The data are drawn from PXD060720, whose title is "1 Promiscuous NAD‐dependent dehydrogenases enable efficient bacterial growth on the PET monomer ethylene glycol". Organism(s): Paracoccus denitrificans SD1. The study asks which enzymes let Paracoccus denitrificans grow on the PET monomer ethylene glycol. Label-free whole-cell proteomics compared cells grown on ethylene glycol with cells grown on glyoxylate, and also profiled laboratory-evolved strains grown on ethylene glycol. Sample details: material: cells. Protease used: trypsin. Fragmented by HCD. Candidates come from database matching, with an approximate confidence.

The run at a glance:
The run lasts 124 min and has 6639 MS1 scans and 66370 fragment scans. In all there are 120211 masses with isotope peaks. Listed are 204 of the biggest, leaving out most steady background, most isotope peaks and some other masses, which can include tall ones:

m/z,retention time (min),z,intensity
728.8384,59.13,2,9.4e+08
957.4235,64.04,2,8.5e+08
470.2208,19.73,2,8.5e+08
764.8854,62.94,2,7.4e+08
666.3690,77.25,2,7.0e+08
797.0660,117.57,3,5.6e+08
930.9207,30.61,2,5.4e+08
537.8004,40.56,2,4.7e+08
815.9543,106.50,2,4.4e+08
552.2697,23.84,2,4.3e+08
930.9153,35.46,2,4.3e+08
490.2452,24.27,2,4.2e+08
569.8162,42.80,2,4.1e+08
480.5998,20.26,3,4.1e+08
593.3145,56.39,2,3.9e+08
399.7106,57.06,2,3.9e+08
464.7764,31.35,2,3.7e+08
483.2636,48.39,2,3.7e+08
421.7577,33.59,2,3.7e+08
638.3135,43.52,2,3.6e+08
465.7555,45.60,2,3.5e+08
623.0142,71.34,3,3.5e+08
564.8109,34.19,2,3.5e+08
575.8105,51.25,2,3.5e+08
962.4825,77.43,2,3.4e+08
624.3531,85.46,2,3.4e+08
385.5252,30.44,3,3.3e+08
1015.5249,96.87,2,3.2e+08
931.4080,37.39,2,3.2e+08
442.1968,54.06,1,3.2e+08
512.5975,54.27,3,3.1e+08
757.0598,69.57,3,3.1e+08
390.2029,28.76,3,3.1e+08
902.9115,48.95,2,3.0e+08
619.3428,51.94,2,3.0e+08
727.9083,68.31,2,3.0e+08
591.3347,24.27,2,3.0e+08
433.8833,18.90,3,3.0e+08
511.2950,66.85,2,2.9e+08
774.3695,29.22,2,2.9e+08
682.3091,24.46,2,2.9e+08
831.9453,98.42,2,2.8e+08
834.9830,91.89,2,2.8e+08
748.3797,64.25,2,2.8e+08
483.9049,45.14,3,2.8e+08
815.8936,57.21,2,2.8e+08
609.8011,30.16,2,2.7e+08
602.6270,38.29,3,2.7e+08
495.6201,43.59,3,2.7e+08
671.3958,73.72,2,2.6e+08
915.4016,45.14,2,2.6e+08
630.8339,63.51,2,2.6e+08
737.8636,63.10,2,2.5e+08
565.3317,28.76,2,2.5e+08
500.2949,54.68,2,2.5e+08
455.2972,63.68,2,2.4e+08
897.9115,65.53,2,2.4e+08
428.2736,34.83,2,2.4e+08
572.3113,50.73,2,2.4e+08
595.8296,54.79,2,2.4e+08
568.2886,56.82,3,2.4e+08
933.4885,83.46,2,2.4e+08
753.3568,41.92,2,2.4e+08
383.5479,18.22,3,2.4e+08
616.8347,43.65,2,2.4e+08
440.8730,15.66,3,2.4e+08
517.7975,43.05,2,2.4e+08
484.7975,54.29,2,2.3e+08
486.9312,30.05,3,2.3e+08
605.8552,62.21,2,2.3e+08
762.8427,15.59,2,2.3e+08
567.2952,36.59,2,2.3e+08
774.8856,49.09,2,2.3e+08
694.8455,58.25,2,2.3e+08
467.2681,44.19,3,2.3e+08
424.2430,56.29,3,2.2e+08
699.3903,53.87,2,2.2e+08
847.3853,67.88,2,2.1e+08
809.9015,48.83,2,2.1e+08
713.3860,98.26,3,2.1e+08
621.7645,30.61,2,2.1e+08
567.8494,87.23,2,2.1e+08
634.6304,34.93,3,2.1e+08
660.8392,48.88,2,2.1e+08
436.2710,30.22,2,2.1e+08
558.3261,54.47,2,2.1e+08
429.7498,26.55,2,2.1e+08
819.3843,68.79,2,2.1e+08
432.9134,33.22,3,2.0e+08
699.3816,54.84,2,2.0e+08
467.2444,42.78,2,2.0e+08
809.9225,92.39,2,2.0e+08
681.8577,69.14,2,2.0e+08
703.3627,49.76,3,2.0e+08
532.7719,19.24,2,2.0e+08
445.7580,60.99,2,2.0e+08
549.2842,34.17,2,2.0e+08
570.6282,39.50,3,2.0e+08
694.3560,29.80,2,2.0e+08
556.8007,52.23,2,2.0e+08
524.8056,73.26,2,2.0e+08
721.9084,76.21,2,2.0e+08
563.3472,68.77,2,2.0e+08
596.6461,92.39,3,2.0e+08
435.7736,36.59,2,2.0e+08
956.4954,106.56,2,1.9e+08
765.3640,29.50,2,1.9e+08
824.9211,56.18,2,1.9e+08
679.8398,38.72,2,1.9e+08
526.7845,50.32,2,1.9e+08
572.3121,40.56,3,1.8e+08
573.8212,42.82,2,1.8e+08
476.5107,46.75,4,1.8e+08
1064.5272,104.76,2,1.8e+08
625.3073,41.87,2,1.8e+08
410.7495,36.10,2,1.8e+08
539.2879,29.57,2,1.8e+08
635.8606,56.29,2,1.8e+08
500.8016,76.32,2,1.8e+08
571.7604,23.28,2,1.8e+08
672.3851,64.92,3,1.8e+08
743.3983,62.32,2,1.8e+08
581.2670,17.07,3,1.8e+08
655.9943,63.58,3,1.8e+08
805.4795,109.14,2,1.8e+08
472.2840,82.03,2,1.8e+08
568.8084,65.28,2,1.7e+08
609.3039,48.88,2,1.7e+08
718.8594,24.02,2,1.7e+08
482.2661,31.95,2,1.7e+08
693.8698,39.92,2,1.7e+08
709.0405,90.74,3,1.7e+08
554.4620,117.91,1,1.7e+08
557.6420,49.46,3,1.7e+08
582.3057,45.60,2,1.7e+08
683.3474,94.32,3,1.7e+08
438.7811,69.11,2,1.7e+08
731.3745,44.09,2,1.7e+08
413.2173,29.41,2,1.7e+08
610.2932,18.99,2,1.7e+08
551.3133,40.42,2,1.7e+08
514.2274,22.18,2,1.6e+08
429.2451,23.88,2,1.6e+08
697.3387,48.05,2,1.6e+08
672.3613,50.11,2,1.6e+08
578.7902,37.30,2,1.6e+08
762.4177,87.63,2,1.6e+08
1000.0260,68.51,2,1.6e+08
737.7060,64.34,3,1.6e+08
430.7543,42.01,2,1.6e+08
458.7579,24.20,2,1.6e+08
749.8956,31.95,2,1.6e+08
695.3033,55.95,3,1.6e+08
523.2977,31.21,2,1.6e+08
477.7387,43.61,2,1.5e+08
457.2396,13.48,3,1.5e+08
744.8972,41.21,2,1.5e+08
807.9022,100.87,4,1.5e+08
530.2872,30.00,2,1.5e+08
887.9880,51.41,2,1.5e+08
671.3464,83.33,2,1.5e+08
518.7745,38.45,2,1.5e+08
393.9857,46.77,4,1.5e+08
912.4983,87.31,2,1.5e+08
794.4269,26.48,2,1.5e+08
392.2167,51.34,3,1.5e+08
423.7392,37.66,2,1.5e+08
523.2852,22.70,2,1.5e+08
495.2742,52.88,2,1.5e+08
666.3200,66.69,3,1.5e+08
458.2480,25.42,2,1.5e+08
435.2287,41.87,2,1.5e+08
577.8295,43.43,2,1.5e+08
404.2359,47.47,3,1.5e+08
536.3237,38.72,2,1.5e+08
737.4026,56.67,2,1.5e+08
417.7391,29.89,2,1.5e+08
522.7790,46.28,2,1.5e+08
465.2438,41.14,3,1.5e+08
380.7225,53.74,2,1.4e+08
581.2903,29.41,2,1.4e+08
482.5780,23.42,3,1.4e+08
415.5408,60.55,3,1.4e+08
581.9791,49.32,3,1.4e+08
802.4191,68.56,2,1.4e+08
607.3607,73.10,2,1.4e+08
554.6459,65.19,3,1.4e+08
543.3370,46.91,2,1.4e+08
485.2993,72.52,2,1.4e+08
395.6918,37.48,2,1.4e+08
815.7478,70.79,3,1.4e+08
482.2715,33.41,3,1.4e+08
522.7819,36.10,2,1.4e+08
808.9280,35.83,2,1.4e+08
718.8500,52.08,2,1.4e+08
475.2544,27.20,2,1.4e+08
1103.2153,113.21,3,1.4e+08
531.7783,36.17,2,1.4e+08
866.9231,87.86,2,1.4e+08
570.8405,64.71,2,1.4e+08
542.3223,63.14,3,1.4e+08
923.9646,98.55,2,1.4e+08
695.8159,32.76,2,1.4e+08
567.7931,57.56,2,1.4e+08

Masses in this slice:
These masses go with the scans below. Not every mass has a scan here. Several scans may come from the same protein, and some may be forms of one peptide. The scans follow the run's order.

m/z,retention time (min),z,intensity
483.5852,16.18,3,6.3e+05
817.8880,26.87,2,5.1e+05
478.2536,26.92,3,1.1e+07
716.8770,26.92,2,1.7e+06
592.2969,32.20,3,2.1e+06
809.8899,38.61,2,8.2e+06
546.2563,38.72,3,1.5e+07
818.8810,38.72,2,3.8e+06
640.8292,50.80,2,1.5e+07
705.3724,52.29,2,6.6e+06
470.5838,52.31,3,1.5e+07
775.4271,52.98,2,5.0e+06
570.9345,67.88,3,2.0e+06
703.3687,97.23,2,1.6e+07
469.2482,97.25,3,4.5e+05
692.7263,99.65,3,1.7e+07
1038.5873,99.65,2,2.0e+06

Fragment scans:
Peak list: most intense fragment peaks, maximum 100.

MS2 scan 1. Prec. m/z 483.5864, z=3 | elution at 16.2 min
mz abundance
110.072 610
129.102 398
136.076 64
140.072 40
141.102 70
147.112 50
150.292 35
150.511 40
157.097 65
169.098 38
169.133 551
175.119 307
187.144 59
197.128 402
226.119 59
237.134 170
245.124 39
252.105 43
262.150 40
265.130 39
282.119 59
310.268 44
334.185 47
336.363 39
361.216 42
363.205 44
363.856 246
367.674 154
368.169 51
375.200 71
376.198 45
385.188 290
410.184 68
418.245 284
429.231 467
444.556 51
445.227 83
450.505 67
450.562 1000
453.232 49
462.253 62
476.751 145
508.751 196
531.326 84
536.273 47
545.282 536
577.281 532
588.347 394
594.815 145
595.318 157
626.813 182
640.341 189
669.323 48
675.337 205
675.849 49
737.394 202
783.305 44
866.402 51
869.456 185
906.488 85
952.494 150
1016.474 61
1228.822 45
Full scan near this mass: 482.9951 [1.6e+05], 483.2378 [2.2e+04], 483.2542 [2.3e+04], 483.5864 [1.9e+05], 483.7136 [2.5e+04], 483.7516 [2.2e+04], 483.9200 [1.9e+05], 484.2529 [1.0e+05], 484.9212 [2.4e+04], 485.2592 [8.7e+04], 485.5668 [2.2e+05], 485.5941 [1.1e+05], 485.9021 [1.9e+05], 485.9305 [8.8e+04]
Candidate: VPVHM[Oxidation]GSHGIGVSR (prob. 0.99)
From: Proline--tRNA ligase (proS, A1B1L0)
Annotation: 110.072: imm. H, 129.102: int. GV-CO, 157.097: int. GV, 169.133: a2+, 175.119: y1+, 197.128: b2+, 237.134: int. VH, 245.124: y2-NH3+, 262.150: y2+, 282.119: int. GSH, 334.185: int. PVH, 361.216: y3+, 363.205: y7++, 385.188: y11+++, 418.245: y4+, 450.562: y13+++, 462.253: precursor-CH4SO+++, 476.751: y10-CH4SO++, 508.751: y10++, 531.326: y5+, 545.282: y11-CH4SO++, 577.281: y11++, 588.347: y6+, 594.815: y12-CH4SO++, 595.318: y12-CH4SO++ isotope, 626.813: y12++, 675.337: y13++, 869.456: y9+, 952.494: y10-CH4SO+

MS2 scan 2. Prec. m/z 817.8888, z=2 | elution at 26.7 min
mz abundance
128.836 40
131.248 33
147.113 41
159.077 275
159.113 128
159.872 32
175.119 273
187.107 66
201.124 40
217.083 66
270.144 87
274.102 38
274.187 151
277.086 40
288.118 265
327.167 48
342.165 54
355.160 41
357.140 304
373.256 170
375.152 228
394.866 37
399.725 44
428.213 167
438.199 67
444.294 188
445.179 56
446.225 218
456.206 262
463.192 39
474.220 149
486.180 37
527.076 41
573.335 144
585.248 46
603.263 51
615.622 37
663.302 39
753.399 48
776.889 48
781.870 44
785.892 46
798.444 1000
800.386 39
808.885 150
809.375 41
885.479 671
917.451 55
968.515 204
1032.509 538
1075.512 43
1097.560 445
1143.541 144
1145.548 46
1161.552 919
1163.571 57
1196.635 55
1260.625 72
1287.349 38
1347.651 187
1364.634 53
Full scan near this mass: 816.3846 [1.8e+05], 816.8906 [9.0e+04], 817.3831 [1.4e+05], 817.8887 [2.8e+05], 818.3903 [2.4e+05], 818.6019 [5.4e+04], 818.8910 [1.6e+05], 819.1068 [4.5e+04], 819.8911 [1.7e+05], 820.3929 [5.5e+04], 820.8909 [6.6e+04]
Candidate: TGESVEM[Oxidation]SPQEAVVR (prob. 0.99)
From: Proline--tRNA ligase (proS, A1B1L0)
Annotation: 159.077: b2+, 159.113: int. SV-CO, 175.119: y1+, 187.107: int. SV, 217.083: int. ES, 274.102: int. GES, 274.187: y2+, 277.086: int. EM[Oxidation], 288.118: b3+, 355.160: int. PQE, 357.140: b4-H2O+, 373.256: y3+, 375.152: b4+, 399.725: y7++, 428.213: int. QEAV, 444.294: y4+, 446.225: a5+, 456.206: b5-H2O+, 474.220: b5+, 573.335: y5+, 585.248: b6-H2O+, 603.263: b6+, 785.892: precursor-CH4SO++, 798.444: y7+, 808.885: precursor-H2O++, 809.375: precursor-NH3++, 885.479: y8+, 968.515: y9-CH4SO+, 1032.509: y9+, 1097.560: y10-CH4SO+, 1143.541: y10-H2O+, 1161.552: y10+, 1260.625: y11+, 1347.651: y12+

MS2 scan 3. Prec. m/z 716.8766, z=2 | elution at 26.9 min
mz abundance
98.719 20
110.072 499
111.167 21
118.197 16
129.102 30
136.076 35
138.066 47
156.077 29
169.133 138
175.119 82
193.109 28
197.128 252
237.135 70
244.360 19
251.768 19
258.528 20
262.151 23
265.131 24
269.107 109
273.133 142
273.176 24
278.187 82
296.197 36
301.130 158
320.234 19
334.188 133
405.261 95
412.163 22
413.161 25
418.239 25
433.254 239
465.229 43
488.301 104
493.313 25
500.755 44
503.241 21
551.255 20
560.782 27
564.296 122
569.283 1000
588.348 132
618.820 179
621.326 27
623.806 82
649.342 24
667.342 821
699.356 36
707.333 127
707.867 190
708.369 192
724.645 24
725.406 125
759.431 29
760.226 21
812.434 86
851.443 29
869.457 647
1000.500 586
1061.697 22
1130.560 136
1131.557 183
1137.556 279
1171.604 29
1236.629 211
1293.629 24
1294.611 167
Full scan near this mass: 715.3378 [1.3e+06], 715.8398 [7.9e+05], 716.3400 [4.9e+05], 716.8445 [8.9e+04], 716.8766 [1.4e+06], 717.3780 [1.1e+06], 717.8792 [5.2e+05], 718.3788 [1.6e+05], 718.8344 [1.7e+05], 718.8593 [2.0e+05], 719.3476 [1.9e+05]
Compared with scan 1, this peptide measures about 16.00 Da lighter. The peaks in common include scan 1's b2+, y1+, y2+, y4+, y6+ and y9+. Shifted by that mass, divided by the ion's charge: scan 1's y10++ to 500.755, y11++ to 569.283, y12++ to 618.820, y13++ to 667.342.
Candidate: VPVHMGSHGIGVSR (prob. 0.99)
From: Proline--tRNA ligase (proS, A1B1L0)
Annotation: 110.072: imm. H, 169.133: a2+, 175.119: y1+, 197.128: b2+, 237.135: int. VH, 262.151: y2+, 269.107: int. HM, 278.187: b3-H2O+, 296.197: b3+, 334.188: int. PVH, 405.261: a4+, 413.161: int. HMGS, 418.239: y4+, 433.254: b4+, 465.229: int. PVHM, 500.755: y10++, 564.296: b5+, 569.283: y11++, 588.348: y6+, 618.820: y12++, 667.342: y13++, 707.867: precursor-H2O++, 708.369: precursor-NH3++, 725.406: y7+, 812.434: y8+, 851.443: y9-H2O+, 869.457: y9+, 1000.500: y10+, 1137.556: y11+, 1171.604: b12+, 1236.629: y12+

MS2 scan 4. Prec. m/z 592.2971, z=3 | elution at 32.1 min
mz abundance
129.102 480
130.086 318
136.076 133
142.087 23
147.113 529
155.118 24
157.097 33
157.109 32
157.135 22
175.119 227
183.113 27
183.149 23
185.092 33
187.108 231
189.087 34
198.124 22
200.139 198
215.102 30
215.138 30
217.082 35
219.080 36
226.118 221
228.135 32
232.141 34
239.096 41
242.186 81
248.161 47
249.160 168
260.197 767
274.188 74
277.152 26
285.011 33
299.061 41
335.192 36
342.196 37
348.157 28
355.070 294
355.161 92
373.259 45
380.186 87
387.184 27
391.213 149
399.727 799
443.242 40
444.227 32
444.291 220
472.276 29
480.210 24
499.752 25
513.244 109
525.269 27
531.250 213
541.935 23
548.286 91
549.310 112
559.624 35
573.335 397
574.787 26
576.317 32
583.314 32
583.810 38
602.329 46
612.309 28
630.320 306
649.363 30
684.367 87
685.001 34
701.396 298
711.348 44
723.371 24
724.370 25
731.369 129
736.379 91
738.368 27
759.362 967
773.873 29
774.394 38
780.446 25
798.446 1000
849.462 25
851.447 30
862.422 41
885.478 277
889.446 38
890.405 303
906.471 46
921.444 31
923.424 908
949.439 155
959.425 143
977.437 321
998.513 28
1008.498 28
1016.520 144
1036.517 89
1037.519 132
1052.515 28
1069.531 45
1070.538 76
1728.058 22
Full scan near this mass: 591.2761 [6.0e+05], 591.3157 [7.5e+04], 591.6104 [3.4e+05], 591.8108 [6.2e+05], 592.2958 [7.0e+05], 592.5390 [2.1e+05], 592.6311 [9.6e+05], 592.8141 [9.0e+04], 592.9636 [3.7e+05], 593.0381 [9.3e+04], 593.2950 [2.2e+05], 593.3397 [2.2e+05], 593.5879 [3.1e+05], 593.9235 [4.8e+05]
Compared with scan 2, the neutral mass is about 140.11 Da heavier. Recurring here: scan 2's y1+, y2+, y3+, y4+, y5+, y7+, y7++ and y8+.
Candidate: RTGESVEMSPQEAVVR (prob. 0.99)
From: Proline--tRNA ligase (proS, A1B1L0)
Annotation: 157.097: int. SP-CO, 157.109: y1-H2O+, 175.119: y1+, 185.092: int. SP, 187.108: int. SV, 189.087: int. ES-CO, 198.124: int. PQ-CO, 217.082: int. ES, 219.080: int. MS, 226.118: int. PQ, 274.188: y2+, 342.196: y6-H2O++, 355.161: int. PQE, 373.259: y3+, 380.186: b7++, 391.213: y7-NH3++, 399.727: y7++, 443.242: y8++, 444.291: y4+, 480.210: b9-H2O++, 499.752: y9-H2O++, 513.244: b5-H2O+, 525.269: int. PQEAV, 531.250: b5+, 573.335: y5+, 602.329: a6+, 612.309: b6-H2O+, 630.320: b6+, 684.367: y6-NH3+, 701.396: y6+, 731.369: a7+, 759.362: b7+, 780.446: y7-H2O+, 798.446: y7+, 885.478: y8+, 890.405: b8+, 949.439: a9+, 959.425: b9-H2O+, 977.437: b9+, 998.513: y9-H2O+, 1016.520: y9+

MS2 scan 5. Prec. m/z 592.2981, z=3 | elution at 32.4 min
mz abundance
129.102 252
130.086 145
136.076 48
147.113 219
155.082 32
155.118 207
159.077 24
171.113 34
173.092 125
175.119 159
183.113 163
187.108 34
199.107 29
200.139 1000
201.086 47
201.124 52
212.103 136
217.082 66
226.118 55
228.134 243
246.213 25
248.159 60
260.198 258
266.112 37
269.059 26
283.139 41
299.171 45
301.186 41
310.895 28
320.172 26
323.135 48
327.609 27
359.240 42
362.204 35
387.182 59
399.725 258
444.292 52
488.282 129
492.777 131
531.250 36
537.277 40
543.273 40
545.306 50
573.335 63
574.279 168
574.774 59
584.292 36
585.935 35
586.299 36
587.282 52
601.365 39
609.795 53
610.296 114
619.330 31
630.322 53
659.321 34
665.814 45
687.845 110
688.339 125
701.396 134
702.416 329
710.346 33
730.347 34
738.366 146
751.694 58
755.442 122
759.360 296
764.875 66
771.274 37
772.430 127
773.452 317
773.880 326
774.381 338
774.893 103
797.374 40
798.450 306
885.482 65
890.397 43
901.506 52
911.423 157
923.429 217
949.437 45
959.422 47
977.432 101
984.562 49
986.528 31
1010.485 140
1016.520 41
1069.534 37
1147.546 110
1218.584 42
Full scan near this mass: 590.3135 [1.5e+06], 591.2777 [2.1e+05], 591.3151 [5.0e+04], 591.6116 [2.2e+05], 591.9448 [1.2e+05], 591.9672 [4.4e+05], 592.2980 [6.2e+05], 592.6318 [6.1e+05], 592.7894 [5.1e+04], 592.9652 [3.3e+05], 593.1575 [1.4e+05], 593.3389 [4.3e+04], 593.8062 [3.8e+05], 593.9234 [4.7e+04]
The same precursor as scan 4 and at about the same time. Shared peaks include scan 4's y1+, y4+, y5+, y6+, y7+, y7++, y8+ and y9+.
Candidate: RTGESVEMSPQEAVVR (prob. 0.99)
From: Proline--tRNA ligase (proS, A1B1L0)
Annotation: 175.119: y1+, 399.725: y7++, 444.292: y4+, 531.250: b5+, 573.335: y5+, 586.299: precursor-H2O+++, 630.322: b6+, 701.396: y6+, 759.360: b7+, 798.450: y7+, 885.482: y8+, 890.397: b8+, 949.437: a9+, 959.422: b9-H2O+, 977.432: b9+, 1016.520: y9+
Probably co-isolated: NIATGVAHVNSSFNNTK, 3+, precursor 591.97. Ions: 147.113: y1+, 228.134: b2+, 248.159: y2+, 299.171: b3+, 362.204: y3+, 710.346: y6+, 797.374: y7+, 911.423: y8+, 1010.485: y9+, 1147.546: y10+, 1218.584: y11+

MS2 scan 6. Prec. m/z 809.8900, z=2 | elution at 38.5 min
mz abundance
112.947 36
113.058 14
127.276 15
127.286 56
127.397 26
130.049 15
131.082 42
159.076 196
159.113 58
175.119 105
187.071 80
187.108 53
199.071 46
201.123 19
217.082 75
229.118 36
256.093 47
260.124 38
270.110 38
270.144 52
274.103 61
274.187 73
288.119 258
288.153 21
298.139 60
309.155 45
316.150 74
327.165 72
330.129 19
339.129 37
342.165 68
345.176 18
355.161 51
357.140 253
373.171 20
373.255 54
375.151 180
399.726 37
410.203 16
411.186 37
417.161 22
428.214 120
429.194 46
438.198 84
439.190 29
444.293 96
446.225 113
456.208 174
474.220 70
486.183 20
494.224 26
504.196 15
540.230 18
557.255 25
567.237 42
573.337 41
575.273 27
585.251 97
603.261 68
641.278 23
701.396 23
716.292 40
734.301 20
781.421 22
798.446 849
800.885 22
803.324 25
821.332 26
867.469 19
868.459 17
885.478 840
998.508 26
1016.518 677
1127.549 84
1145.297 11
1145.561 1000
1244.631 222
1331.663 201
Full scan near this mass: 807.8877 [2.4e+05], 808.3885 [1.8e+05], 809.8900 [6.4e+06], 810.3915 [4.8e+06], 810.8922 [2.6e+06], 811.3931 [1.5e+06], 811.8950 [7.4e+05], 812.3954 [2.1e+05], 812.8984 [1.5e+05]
Against scan 2, this peptide measures about 16.00 Da lighter. Recurring here: that scan's y1+, y2+, y3+, y4+, y5+, y7+, y7++ and y8+. Shifted by that mass: scan 2's y9+ to 1016.518, y10+ to 1145.561, y11+ to 1244.631, y12+ to 1331.663.
Candidate: TGESVEMSPQEAVVR (prob. 0.99)
From: Proline--tRNA ligase (proS, A1B1L0)
Annotation: 131.082: a2+, 159.076: b2+, 159.113: int. SV-CO, 175.119: y1+, 187.071: int. GE, 187.108: int. SV, 199.071: int. ES-H2O, 201.123: int. VE-CO, 217.082: int. ES, 229.118: int. VE, 256.093: int. GES-H2O, 260.124: a3+, 270.110: b3-H2O+, 274.103: int. GES, 274.187: y2+, 288.119: b3+, 298.139: int. ESV-H2O, 316.150: int. ESV, 355.161: int. PQE, 357.140: b4-H2O+, 373.171: int. GESV, 373.255: y3+, 375.151: b4+, 399.726: y7++, 428.214: int. QEAV, 444.293: y4+, 446.225: a5+, 456.208: b5-H2O+, 474.220: b5+, 573.337: y5+, 585.251: b6-H2O+, 603.261: b6+, 701.396: y6+, 716.292: b7-H2O+, 734.301: b7+, 781.421: y7-NH3+, 798.446: y7+, 800.885: precursor-H2O++, 803.324: b8-H2O+, 821.332: b8+, 867.469: y8-H2O+, 868.459: y8-NH3+, 885.478: y8+, 998.508: y9-H2O+, 1016.518: y9+, 1127.549: y10-H2O+, 1145.561: y10+, 1244.631: y11+, 1331.663: y12+

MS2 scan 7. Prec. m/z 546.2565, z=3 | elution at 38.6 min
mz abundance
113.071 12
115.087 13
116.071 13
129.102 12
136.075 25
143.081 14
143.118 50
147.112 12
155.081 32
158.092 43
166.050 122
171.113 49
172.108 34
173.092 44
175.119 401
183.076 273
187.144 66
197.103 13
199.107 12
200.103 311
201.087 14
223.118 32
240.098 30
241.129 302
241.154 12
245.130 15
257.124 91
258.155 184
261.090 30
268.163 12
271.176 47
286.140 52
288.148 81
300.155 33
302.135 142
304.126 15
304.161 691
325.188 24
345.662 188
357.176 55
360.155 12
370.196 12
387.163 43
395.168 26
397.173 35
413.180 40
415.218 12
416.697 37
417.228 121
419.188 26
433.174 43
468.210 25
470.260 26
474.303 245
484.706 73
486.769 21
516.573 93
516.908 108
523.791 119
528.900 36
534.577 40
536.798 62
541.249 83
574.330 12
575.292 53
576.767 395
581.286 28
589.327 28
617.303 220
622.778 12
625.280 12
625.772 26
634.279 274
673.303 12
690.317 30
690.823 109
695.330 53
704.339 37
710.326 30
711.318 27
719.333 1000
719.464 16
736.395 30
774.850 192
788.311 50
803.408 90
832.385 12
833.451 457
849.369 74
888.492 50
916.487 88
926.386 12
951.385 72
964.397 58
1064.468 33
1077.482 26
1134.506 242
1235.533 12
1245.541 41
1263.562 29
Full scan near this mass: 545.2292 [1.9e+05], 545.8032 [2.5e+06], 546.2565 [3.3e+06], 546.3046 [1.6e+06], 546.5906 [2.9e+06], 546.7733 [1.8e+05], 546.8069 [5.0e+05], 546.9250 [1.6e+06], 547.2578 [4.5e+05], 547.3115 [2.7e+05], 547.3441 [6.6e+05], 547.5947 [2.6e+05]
Candidate: AQGLDALYDDRDER (prob. 0.99)
From: Proline--tRNA ligase (proS, A1B1L0)
Annotation: 136.075: imm. Y, 143.118: int. GL-CO, 158.092: y1-NH3+, 171.113: int. GL, 172.108: a2+, 175.119: y1+, 183.076: b2-NH3+, 200.103: b2+, 240.098: b3-NH3+, 257.124: b3+, 286.140: int. GLD, 288.148: y4++, 300.155: int. LDA, 304.161: y2+, 345.662: y5++, 357.176: int. GLDA, 387.163: int. DDR, 419.188: y3+, 468.210: b5-NH3+, 484.706: y7++, 541.249: y8++, 575.292: y4+, 576.767: y9++, 625.280: y10-H2O++, 625.772: y10-NH3++, 634.279: y10++, 690.317: y5+, 690.823: y11++, 710.326: y12-H2O++, 719.333: y12++, 774.850: y13-NH3++, 788.311: y6-NH3+, 951.385: y7-NH3+, 1064.468: y8-NH3+
Probably co-isolated: TRPFDSVLR, 2+, precursor 545.80. Ions: 258.155: b2+, 474.303: y4+, 589.327: y5+, 617.303: b5+, 704.339: b6+, 736.395: y6+, 803.408: b7+, 833.451: y7+, 916.487: b8+

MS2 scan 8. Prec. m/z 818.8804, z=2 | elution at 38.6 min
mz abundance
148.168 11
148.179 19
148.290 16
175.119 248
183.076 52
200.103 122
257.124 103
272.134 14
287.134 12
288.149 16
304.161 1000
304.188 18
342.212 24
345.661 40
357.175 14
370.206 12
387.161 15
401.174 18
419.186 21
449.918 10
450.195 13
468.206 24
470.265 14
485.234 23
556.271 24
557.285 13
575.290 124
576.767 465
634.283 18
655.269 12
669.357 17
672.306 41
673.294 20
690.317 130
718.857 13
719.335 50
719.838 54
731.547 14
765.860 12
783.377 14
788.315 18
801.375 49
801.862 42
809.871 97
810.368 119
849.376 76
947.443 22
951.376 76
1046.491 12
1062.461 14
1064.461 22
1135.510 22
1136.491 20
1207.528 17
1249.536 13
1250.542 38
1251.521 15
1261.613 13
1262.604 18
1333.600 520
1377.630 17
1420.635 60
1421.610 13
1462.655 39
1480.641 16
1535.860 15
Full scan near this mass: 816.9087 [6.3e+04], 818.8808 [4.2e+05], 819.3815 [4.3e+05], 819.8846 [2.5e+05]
The same neutral mass as scan 7, in a different charge state and at about the same time. Recurring here: scan 7's y1+, y2+, y3+, y4+, y5+, y9++, y10++ and y12++.
Candidate: AQGLDALYDDRDER (prob. 0.99)
From: Proline--tRNA ligase (proS, A1B1L0)
Annotation: 175.119: y1+, 183.076: b2-NH3+, 200.103: b2+, 257.124: b3+, 272.134: int. DR, 287.134: y2-NH3+, 304.161: y2+, 342.212: a4+, 357.175: int. GLDA, 370.206: b4+, 387.161: int. DDR, 401.174: y3-H2O+, 419.186: y3+, 468.206: b5-NH3+, 485.234: b5+, 556.271: b6+, 557.285: y4-H2O+, 575.290: y4+, 576.767: y9++, 634.283: y10++, 669.357: b7+, 672.306: y5-H2O+, 673.294: y5-NH3+, 690.317: y5+, 719.335: y12++, 719.838: y12++ isotope, 788.315: y6-NH3+, 809.871: precursor-H2O++, 810.368: precursor-NH3++, 947.443: b9+, 951.376: y7-NH3+, 1062.461: b10+, 1064.461: y8-NH3+, 1135.510: y9-NH3+, 1249.536: y10-H2O+, 1250.542: y10-NH3+, 1333.600: b12+, 1420.635: y12-NH3+, 1462.655: b13+

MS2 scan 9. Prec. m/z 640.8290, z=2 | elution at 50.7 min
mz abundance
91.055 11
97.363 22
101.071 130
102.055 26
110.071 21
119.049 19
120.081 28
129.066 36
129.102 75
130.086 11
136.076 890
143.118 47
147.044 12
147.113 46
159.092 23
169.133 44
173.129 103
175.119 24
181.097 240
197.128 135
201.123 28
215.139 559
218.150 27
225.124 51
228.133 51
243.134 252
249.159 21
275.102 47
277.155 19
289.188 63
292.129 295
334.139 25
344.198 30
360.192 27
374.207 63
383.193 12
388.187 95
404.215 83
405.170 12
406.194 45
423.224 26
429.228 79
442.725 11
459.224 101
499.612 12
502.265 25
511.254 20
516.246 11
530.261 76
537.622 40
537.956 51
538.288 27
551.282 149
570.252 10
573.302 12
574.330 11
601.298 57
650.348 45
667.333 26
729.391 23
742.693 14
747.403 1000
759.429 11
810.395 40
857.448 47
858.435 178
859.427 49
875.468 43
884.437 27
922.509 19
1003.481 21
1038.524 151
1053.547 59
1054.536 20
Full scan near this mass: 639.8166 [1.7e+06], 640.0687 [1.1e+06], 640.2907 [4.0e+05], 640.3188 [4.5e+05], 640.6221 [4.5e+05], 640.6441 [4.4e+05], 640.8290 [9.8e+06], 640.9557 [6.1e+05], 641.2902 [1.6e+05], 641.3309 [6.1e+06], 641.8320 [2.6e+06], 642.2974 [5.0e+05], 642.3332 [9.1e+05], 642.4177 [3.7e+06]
Candidate: EIYQPVFDAAK (prob. 0.99)
From: Proline--tRNA ligase (proS, A1B1L0)
Annotation: 101.071: imm. Q, 102.055: a1+, 120.081: imm. F, 129.102: y1-H2O+, 130.086: y1-NH3+, 136.076: imm. Y, 147.113: y1+, 169.133: int. PV-CO, 197.128: int. PV, 201.123: y2-NH3+, 215.139: a2+, 218.150: y2+, 225.124: b2-H2O+, 243.134: b2+, 249.159: int. IY-CO, 277.155: int. IY, 289.188: y3+, 292.129: int. YQ, 334.139: int. FDA, 344.198: int. PVF, 374.207: y7++, 388.187: b3-H2O+, 404.215: y4+, 406.194: b3+, 429.228: y8-H2O++, 459.224: int. PVFD, 502.265: int. IYQP, 511.254: y9-NH3++, 516.246: b4-H2O+, 530.261: int. PVFDA, 551.282: y5+, 601.298: int. PVFDAA, 650.348: y6+, 729.391: y7-H2O+, 747.403: y7+, 857.448: y8-H2O+, 858.435: y8-NH3+, 859.427: b7-H2O+, 875.468: y8+, 1038.524: y9+

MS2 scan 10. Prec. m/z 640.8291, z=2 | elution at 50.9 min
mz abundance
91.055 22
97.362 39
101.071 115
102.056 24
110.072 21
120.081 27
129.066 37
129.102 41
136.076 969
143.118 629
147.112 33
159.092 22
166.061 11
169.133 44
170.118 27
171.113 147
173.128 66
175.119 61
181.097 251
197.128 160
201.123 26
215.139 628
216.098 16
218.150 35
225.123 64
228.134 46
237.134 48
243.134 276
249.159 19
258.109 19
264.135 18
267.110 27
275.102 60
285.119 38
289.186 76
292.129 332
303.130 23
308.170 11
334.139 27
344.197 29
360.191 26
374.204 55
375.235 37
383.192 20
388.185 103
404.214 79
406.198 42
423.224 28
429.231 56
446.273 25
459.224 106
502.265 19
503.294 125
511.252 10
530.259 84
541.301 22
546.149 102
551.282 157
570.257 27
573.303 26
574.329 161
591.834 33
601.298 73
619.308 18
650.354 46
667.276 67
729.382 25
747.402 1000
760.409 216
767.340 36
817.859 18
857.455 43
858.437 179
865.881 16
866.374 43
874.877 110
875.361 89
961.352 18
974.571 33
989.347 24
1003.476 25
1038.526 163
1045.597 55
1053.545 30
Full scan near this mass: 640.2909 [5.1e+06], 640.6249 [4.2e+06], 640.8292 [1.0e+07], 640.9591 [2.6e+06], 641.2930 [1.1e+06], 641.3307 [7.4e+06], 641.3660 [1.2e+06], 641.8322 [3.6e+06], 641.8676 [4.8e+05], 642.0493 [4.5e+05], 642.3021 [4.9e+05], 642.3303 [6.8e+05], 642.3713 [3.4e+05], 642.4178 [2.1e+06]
Same precursor as scan 9 and at about the same time. The peaks in common include scan 9's y2+, y3+, y4+, y5+, y6+, y7+, y7++ and y9+.
Candidate: EIYQPVFDAAK (prob. 0.99)
From: Proline--tRNA ligase (proS, A1B1L0)
Annotation: 101.071: imm. Q, 102.056: a1+, 120.081: imm. F, 129.102: y1-H2O+, 136.076: imm. Y, 147.112: y1+, 169.133: int. PV-CO, 197.128: int. PV, 201.123: y2-NH3+, 215.139: a2+, 218.150: y2+, 225.123: b2-H2O+, 243.134: b2+, 258.109: int. DAA, 264.135: int. YQ-CO, 289.186: y3+, 292.129: int. YQ, 334.139: int. FDA, 344.197: int. PVF, 374.204: y7++, 388.185: b3-H2O+, 404.214: y4+, 406.198: b3+, 429.231: y8-H2O++, 459.224: int. PVFD, 502.265: int. IYQP, 511.252: y9-NH3++, 530.259: int. PVFDA, 551.282: y5+, 601.298: int. PVFDAA, 650.354: y6+, 747.402: y7+, 857.455: y8-H2O+, 858.437: y8-NH3+, 1038.526: y9+

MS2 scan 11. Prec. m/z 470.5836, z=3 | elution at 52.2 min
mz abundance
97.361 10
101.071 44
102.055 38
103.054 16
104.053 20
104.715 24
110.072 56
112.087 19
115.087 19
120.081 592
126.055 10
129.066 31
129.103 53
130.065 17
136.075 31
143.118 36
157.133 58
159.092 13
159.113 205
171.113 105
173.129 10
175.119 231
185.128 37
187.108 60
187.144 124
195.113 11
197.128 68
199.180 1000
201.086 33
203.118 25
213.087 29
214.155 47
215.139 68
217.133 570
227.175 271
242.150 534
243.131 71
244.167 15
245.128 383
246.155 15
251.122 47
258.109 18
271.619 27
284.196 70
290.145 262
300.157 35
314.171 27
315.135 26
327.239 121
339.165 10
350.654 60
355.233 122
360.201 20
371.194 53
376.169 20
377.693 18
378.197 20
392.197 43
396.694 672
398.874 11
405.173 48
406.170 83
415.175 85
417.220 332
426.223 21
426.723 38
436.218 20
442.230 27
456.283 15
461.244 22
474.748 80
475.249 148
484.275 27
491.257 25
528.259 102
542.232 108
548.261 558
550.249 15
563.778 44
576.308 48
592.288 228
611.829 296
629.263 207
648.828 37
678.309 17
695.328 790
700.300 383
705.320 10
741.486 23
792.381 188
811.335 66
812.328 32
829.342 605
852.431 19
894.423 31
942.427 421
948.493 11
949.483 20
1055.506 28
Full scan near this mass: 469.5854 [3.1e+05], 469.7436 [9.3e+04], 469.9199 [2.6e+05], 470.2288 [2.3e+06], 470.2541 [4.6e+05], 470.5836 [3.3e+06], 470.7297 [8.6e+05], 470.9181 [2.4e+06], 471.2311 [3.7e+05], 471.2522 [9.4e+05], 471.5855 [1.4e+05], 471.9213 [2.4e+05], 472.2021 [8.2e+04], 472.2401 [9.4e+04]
Candidate: LLGAIIEASHDDR (prob. 0.99)
From: Proline--tRNA ligase (proS, A1B1L0)
Annotation: 102.055: imm. E, 110.072: imm. H, 112.087: imm. R-NH3, 175.119: y1+, 199.180: a2+, 227.175: b2+, 242.150: int. LGA, 271.619: y4++, 284.196: b3+, 290.145: y2+, 314.171: int. IEA, 315.135: y5++, 327.239: a4+, 350.654: y6++, 355.233: b4+, 405.173: y3+, 406.170: y7-H2O++, 415.175: y7++, 528.259: y9++, 542.232: y4+, 563.778: y10++, 592.288: y11++, 629.263: y5+, 648.828: y12++, 700.300: y6+, 811.335: y7-H2O+, 829.342: y7+, 942.427: y8+, 1055.506: y9+
Probably co-isolated: FPFMGNAR, 2+, precursor 470.23. Ions: 245.128: b2+, 246.155: y2+, 360.201: y3+, 392.197: b3+, 417.220: y4+, 548.261: y5+, 695.328: y6+, 792.381: y7+

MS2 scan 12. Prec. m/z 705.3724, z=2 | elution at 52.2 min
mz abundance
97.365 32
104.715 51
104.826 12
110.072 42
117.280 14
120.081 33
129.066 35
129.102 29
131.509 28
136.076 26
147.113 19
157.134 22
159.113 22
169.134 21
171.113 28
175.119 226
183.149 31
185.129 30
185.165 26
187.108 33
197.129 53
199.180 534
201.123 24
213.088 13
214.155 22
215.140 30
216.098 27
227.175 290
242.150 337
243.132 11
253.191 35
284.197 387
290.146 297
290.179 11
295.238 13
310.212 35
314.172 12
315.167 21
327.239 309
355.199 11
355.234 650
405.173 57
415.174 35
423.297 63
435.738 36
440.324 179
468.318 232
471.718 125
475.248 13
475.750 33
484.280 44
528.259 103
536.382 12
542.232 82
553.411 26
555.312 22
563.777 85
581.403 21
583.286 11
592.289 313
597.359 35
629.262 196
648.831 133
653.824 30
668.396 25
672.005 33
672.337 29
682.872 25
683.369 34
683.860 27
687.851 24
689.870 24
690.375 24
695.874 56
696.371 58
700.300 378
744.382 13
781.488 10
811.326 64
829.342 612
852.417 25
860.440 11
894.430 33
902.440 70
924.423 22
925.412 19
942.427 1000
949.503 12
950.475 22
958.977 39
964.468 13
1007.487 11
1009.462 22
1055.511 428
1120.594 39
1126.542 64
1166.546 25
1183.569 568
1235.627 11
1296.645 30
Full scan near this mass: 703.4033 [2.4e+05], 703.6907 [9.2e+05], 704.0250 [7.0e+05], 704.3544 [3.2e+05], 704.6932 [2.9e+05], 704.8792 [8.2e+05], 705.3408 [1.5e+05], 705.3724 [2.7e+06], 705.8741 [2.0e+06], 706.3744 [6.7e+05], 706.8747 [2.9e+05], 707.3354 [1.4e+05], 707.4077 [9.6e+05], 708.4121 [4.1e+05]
The same neutral mass as scan 11, at another charge and at about the same time. Shared peaks include that scan's y7+, y7++, y8+, y9+, y9++, y10++, y11++ and y12++.
Candidate: LLGAIIEASHDDR (prob. 0.99)
From: Proline--tRNA ligase (proS, A1B1L0)
Annotation: 110.072: imm. H, 129.066: int. GA, 157.134: int. AI-CO, 171.113: int. LG, 175.119: y1+, 185.129: int. AI, 199.180: a2+, 215.140: int. IE-CO, 227.175: b2+, 242.150: int. LGA, 243.132: int. IE, 284.197: b3+, 290.146: y2+, 314.172: int. IEA, 327.239: a4+, 355.234: b4+, 405.173: y3+, 415.174: y7++, 440.324: a5+, 468.318: b5+, 471.718: y8++, 528.259: y9++, 542.232: y4+, 563.777: y10++, 581.403: b6+, 583.286: y11-H2O++, 592.289: y11++, 629.262: y5+, 648.831: y12++, 696.371: precursor-H2O++, 700.300: y6+, 781.488: b8+, 811.326: y7-H2O+, 829.342: y7+, 924.423: y8-H2O+, 942.427: y8+, 1055.511: y9+, 1120.594: b11+, 1126.542: y10+, 1166.546: y11-NH3+, 1183.569: y11+, 1235.627: b12+, 1296.645: y12+

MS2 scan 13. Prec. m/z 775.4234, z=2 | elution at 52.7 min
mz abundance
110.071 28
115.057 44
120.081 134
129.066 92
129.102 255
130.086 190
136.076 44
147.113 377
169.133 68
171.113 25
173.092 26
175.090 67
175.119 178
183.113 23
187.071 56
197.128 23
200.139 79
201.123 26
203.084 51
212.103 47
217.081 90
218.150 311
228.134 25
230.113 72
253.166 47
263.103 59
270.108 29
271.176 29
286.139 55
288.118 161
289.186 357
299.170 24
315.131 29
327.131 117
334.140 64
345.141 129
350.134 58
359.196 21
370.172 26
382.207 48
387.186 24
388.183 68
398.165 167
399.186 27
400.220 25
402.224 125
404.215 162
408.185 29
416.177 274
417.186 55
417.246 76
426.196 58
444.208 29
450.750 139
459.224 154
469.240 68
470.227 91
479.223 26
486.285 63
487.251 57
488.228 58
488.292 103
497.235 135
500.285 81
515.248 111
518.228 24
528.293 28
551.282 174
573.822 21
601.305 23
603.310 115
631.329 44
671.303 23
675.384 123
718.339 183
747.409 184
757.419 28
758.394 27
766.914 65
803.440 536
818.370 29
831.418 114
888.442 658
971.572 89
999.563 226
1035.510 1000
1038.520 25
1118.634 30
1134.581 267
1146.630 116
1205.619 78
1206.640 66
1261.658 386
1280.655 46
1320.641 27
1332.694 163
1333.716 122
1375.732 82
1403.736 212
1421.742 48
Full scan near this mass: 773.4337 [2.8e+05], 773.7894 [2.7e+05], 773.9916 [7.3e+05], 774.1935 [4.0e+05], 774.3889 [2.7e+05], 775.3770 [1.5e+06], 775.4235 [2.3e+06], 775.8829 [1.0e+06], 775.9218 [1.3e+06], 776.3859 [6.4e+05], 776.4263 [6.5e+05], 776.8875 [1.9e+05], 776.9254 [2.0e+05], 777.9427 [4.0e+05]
Compared with scan 10, the neutral mass is about 269.19 Da heavier. Recurring here: that scan's y1+, y2+, y3+, y4+, y5+, y7+ and y9+. Moved by the same mass: scan 10's b3+ to 675.384 (b5+ here).
Candidate: LREIYQPVFDAAK (prob. 0.99)
From: Proline--tRNA ligase (proS, A1B1L0)
Annotation: 120.081: imm. F, 129.102: y1-H2O+, 130.086: y1-NH3+, 136.076: imm. Y, 147.113: y1+, 169.133: int. PV-CO, 187.071: int. DA, 197.128: int. PV, 200.139: y2-H2O+, 201.123: y2-NH3+, 218.150: y2+, 253.166: b2-NH3+, 263.103: int. FD, 271.176: y3-H2O+, 289.186: y3+, 334.140: int. FDA, 382.207: b3-NH3+, 387.186: y4-NH3+, 402.224: b6++, 404.215: y4+, 450.750: b7++, 459.224: int. PVFD, 500.285: b8++, 551.282: y5+, 573.822: b9++, 631.329: b10++, 675.384: b5+, 747.409: y7+, 766.914: precursor-NH3++, 803.440: b6+, 971.572: a8+, 999.563: b8+, 1038.520: y9+, 1118.634: a9+, 1134.581: y10-NH3+, 1146.630: b9+, 1261.658: b10+, 1280.655: y11+, 1332.694: b11+, 1375.732: a12+, 1403.736: b12+

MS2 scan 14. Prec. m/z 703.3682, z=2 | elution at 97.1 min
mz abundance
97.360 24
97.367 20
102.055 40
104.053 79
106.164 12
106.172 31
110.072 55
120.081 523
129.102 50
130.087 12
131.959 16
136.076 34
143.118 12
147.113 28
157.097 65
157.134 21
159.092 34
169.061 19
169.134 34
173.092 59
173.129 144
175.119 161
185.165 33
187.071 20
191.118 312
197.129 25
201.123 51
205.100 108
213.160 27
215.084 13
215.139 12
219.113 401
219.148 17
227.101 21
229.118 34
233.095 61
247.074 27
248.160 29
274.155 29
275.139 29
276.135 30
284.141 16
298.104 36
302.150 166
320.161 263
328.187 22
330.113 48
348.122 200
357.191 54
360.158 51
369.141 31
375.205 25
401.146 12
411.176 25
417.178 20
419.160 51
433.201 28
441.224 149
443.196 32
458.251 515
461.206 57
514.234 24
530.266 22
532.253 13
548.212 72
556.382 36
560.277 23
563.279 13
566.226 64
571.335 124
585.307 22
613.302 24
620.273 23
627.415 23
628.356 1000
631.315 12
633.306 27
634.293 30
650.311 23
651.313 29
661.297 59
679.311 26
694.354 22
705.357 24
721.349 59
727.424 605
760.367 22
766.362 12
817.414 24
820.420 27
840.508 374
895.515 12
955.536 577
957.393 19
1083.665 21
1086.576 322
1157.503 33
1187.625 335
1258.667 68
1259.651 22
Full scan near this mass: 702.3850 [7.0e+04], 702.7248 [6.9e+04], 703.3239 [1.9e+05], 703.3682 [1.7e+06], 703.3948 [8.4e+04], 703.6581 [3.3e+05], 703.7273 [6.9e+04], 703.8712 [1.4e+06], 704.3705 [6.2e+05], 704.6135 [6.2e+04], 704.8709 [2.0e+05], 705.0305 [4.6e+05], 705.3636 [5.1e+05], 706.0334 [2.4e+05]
Candidate: FATMDLVGLPWR (prob. 0.99)
From: Proline--tRNA ligase (proS, A1B1L0)
Annotation: 104.053: imm. M, 120.081: imm. F, 129.102: int. VG-CO, 157.097: int. VG, 159.092: imm. W, 173.092: int. AT, 175.119: y1+, 185.165: int. LV-CO, 191.118: a2+, 201.123: int. DL-CO, 205.100: int. TM-CO, 213.160: int. LV, 215.084: int. TM-H2O, 219.113: b2+, 229.118: int. DL, 233.095: int. TM, 247.074: int. MD, 284.141: int. PW, 302.150: b3-H2O+, 320.161: b3+, 328.187: int. DLV, 330.113: int. TMD-H2O, 348.122: int. TMD, 360.158: int. MDL, 419.160: int. ATMD, 441.224: y3-NH3+, 458.251: y3+, 461.206: int. TMDL, 548.212: b5-H2O+, 566.226: b5+, 571.335: y4+, 585.307: y10-H2O++, 628.356: y5+, 651.313: a6+, 661.297: b6-H2O+, 679.311: b6+, 727.424: y6+, 760.367: b7-H2O+, 840.508: y7+, 955.536: y8+, 1086.576: y9+, 1187.625: y10+, 1258.667: y11+

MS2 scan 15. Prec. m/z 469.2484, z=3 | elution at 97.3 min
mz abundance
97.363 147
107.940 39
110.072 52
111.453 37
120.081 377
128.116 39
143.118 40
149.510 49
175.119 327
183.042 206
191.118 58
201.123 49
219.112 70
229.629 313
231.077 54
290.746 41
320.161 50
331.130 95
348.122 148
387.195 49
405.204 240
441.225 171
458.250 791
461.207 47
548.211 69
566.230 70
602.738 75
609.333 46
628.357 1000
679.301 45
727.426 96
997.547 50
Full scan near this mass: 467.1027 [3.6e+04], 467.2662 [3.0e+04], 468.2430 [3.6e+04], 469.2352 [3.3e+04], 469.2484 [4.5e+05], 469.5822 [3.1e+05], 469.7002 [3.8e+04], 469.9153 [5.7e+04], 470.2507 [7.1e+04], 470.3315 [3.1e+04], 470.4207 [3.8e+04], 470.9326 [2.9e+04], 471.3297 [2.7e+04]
Same neutral mass as scan 14, in a different charge state and at about the same time. Recurring here: scan 14's b2+, b3+, b5+, y1+, y3+, y5+ and y6+.
Candidate: FATMDLVGLPWR (prob. 0.99)
From: Proline--tRNA ligase (proS, A1B1L0)
Annotation: 120.081: imm. F, 175.119: y1+, 191.118: a2+, 219.112: b2+, 229.629: y3++, 320.161: b3+, 348.122: int. TMD, 441.225: y3-NH3+, 458.250: y3+, 461.207: int. TMDL, 548.211: b5-H2O+, 566.230: b5+, 628.357: y5+, 727.426: y6+

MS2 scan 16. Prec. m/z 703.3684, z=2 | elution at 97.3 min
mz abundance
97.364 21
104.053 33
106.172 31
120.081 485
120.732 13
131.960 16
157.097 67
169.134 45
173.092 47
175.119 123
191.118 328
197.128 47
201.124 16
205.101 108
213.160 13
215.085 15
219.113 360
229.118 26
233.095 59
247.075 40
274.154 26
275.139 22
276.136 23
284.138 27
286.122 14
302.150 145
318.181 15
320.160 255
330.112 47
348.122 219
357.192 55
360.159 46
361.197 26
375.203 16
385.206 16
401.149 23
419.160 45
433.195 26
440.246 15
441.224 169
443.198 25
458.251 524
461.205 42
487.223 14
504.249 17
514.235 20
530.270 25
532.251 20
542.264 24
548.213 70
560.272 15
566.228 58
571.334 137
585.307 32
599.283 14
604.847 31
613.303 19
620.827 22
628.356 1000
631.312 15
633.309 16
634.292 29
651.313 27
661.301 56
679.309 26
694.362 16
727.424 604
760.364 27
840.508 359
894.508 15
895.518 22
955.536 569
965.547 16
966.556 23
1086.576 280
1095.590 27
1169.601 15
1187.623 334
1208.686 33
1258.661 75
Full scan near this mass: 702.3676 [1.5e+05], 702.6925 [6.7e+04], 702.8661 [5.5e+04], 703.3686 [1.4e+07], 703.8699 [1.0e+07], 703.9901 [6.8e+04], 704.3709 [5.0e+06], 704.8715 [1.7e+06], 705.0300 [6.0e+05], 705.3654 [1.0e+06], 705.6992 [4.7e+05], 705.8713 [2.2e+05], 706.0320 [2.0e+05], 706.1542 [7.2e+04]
Same precursor as scan 14 and at about the same time. Recurring here: that scan's y4+, y5+, y6+, y7+, y8+, y9+, y10+ and y11+.
Candidate: FATMDLVGLPWR (prob. 0.99)
From: Proline--tRNA ligase (proS, A1B1L0)
Annotation: 104.053: imm. M, 120.081: imm. F, 157.097: int. VG, 173.092: int. AT, 175.119: y1+, 191.118: a2+, 201.124: int. DL-CO, 205.101: int. TM-CO, 213.160: int. LV, 215.085: int. TM-H2O, 219.113: b2+, 229.118: int. DL, 233.095: int. TM, 247.075: int. MD, 284.138: int. PW, 302.150: b3-H2O+, 320.160: b3+, 330.112: int. TMD-H2O, 348.122: int. TMD, 360.159: int. MDL, 361.197: y2+, 385.206: int. DLVG, 419.160: int. ATMD, 433.195: b4-H2O+, 441.224: y3-NH3+, 458.251: y3+, 461.205: int. TMDL, 548.213: b5-H2O+, 566.228: b5+, 571.334: y4+, 585.307: y10-H2O++, 620.827: y11-H2O++, 628.356: y5+, 651.313: a6+, 661.301: b6-H2O+, 679.309: b6+, 694.362: precursor-H2O++, 727.424: y6+, 760.364: b7-H2O+, 840.508: y7+, 955.536: y8+, 1086.576: y9+, 1187.623: y10+, 1258.661: y11+

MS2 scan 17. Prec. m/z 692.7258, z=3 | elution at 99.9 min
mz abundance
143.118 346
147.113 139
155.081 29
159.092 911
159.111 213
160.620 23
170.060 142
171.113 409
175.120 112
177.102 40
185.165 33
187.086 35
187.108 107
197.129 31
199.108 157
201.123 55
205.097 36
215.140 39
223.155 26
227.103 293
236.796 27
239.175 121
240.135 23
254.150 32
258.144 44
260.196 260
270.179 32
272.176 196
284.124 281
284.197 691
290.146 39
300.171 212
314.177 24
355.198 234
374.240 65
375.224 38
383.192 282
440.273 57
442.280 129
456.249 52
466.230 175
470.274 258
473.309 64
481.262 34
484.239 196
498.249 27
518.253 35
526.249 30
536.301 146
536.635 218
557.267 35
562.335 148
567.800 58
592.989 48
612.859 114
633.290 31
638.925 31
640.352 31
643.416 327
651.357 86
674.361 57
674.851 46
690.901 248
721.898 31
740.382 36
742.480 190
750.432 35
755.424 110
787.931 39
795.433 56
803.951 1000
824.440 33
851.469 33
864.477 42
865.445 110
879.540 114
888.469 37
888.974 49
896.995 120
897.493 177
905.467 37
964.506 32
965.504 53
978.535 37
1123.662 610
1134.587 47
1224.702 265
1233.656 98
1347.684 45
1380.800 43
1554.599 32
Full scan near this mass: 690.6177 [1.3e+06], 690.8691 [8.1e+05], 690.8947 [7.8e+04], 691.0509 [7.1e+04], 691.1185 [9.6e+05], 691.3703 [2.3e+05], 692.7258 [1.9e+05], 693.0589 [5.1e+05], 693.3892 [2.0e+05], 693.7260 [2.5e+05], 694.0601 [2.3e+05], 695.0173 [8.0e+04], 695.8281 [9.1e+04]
Candidate: GIIWPEGVTPFHVGIVNLK (prob. 0.99)
From: Proline--tRNA ligase (proS, A1B1L0)
Annotation: 143.118: a2+, 147.113: y1+, 159.092: imm. W, 171.113: b2+, 199.108: int. TP, 201.123: int. VT, 227.103: int. PE, 240.135: int. GVT-H2O, 258.144: int. GVT, 260.196: y2+, 270.179: int. VGI, 272.176: int. IW-CO, 284.124: int. PEG, 284.197: b3+, 300.171: int. IW, 355.198: int. GVTP, 374.240: y3+, 383.192: int. PEGV, 440.273: y8++, 442.280: a4+, 470.274: b4+, 473.309: y4+, 484.239: int. PEGVT, 562.335: y10++, 612.859: y11++, 643.416: y6+, 651.357: int. PFHVGI, 690.901: y13++, 742.480: y7+, 755.424: y14++, 795.433: y15-NH3++, 803.951: y15++, 879.540: y8+, 888.469: y16-NH3++, 888.974: y16-NH3++ isotope, 896.995: y16++, 897.493: y16++ isotope, 1123.662: y10+, 1224.702: y11+, 1380.800: y13+

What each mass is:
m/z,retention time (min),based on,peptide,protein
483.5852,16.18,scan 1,VPVHM[Oxidation]GSHGIGVSR,proS
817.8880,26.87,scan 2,TGESVEM[Oxidation]SPQEAVVR,proS
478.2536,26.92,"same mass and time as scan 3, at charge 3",VPVHMGSHGIGVSR,proS
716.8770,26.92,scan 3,VPVHMGSHGIGVSR,proS
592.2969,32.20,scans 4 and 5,RTGESVEMSPQEAVVR,proS
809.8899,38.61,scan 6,TGESVEMSPQEAVVR,proS
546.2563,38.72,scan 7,AQGLDALYDDRDER,proS
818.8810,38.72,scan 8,AQGLDALYDDRDER,proS
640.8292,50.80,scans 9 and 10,EIYQPVFDAAK,proS
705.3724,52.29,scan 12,LLGAIIEASHDDR,proS
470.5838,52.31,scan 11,LLGAIIEASHDDR,proS
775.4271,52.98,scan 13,LREIYQPVFDAAK,proS
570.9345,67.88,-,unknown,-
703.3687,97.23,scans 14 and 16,FATMDLVGLPWR,proS
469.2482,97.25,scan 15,FATMDLVGLPWR,proS
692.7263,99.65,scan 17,GIIWPEGVTPFHVGIVNLK,proS
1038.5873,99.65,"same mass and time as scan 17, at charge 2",GIIWPEGVTPFHVGIVNLK,proS

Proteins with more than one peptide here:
- Scans 1, 2, 3, 4, 5, 6, 7, 8, 9, 10, 11, 12, 13, 14, 15, 16 and 17: 9 peptides of Proline--tRNA ligase (proS, A1B1L0). These scans cover residues 310-355, 374-387, 392-403 and 422-450 of its 450 residues.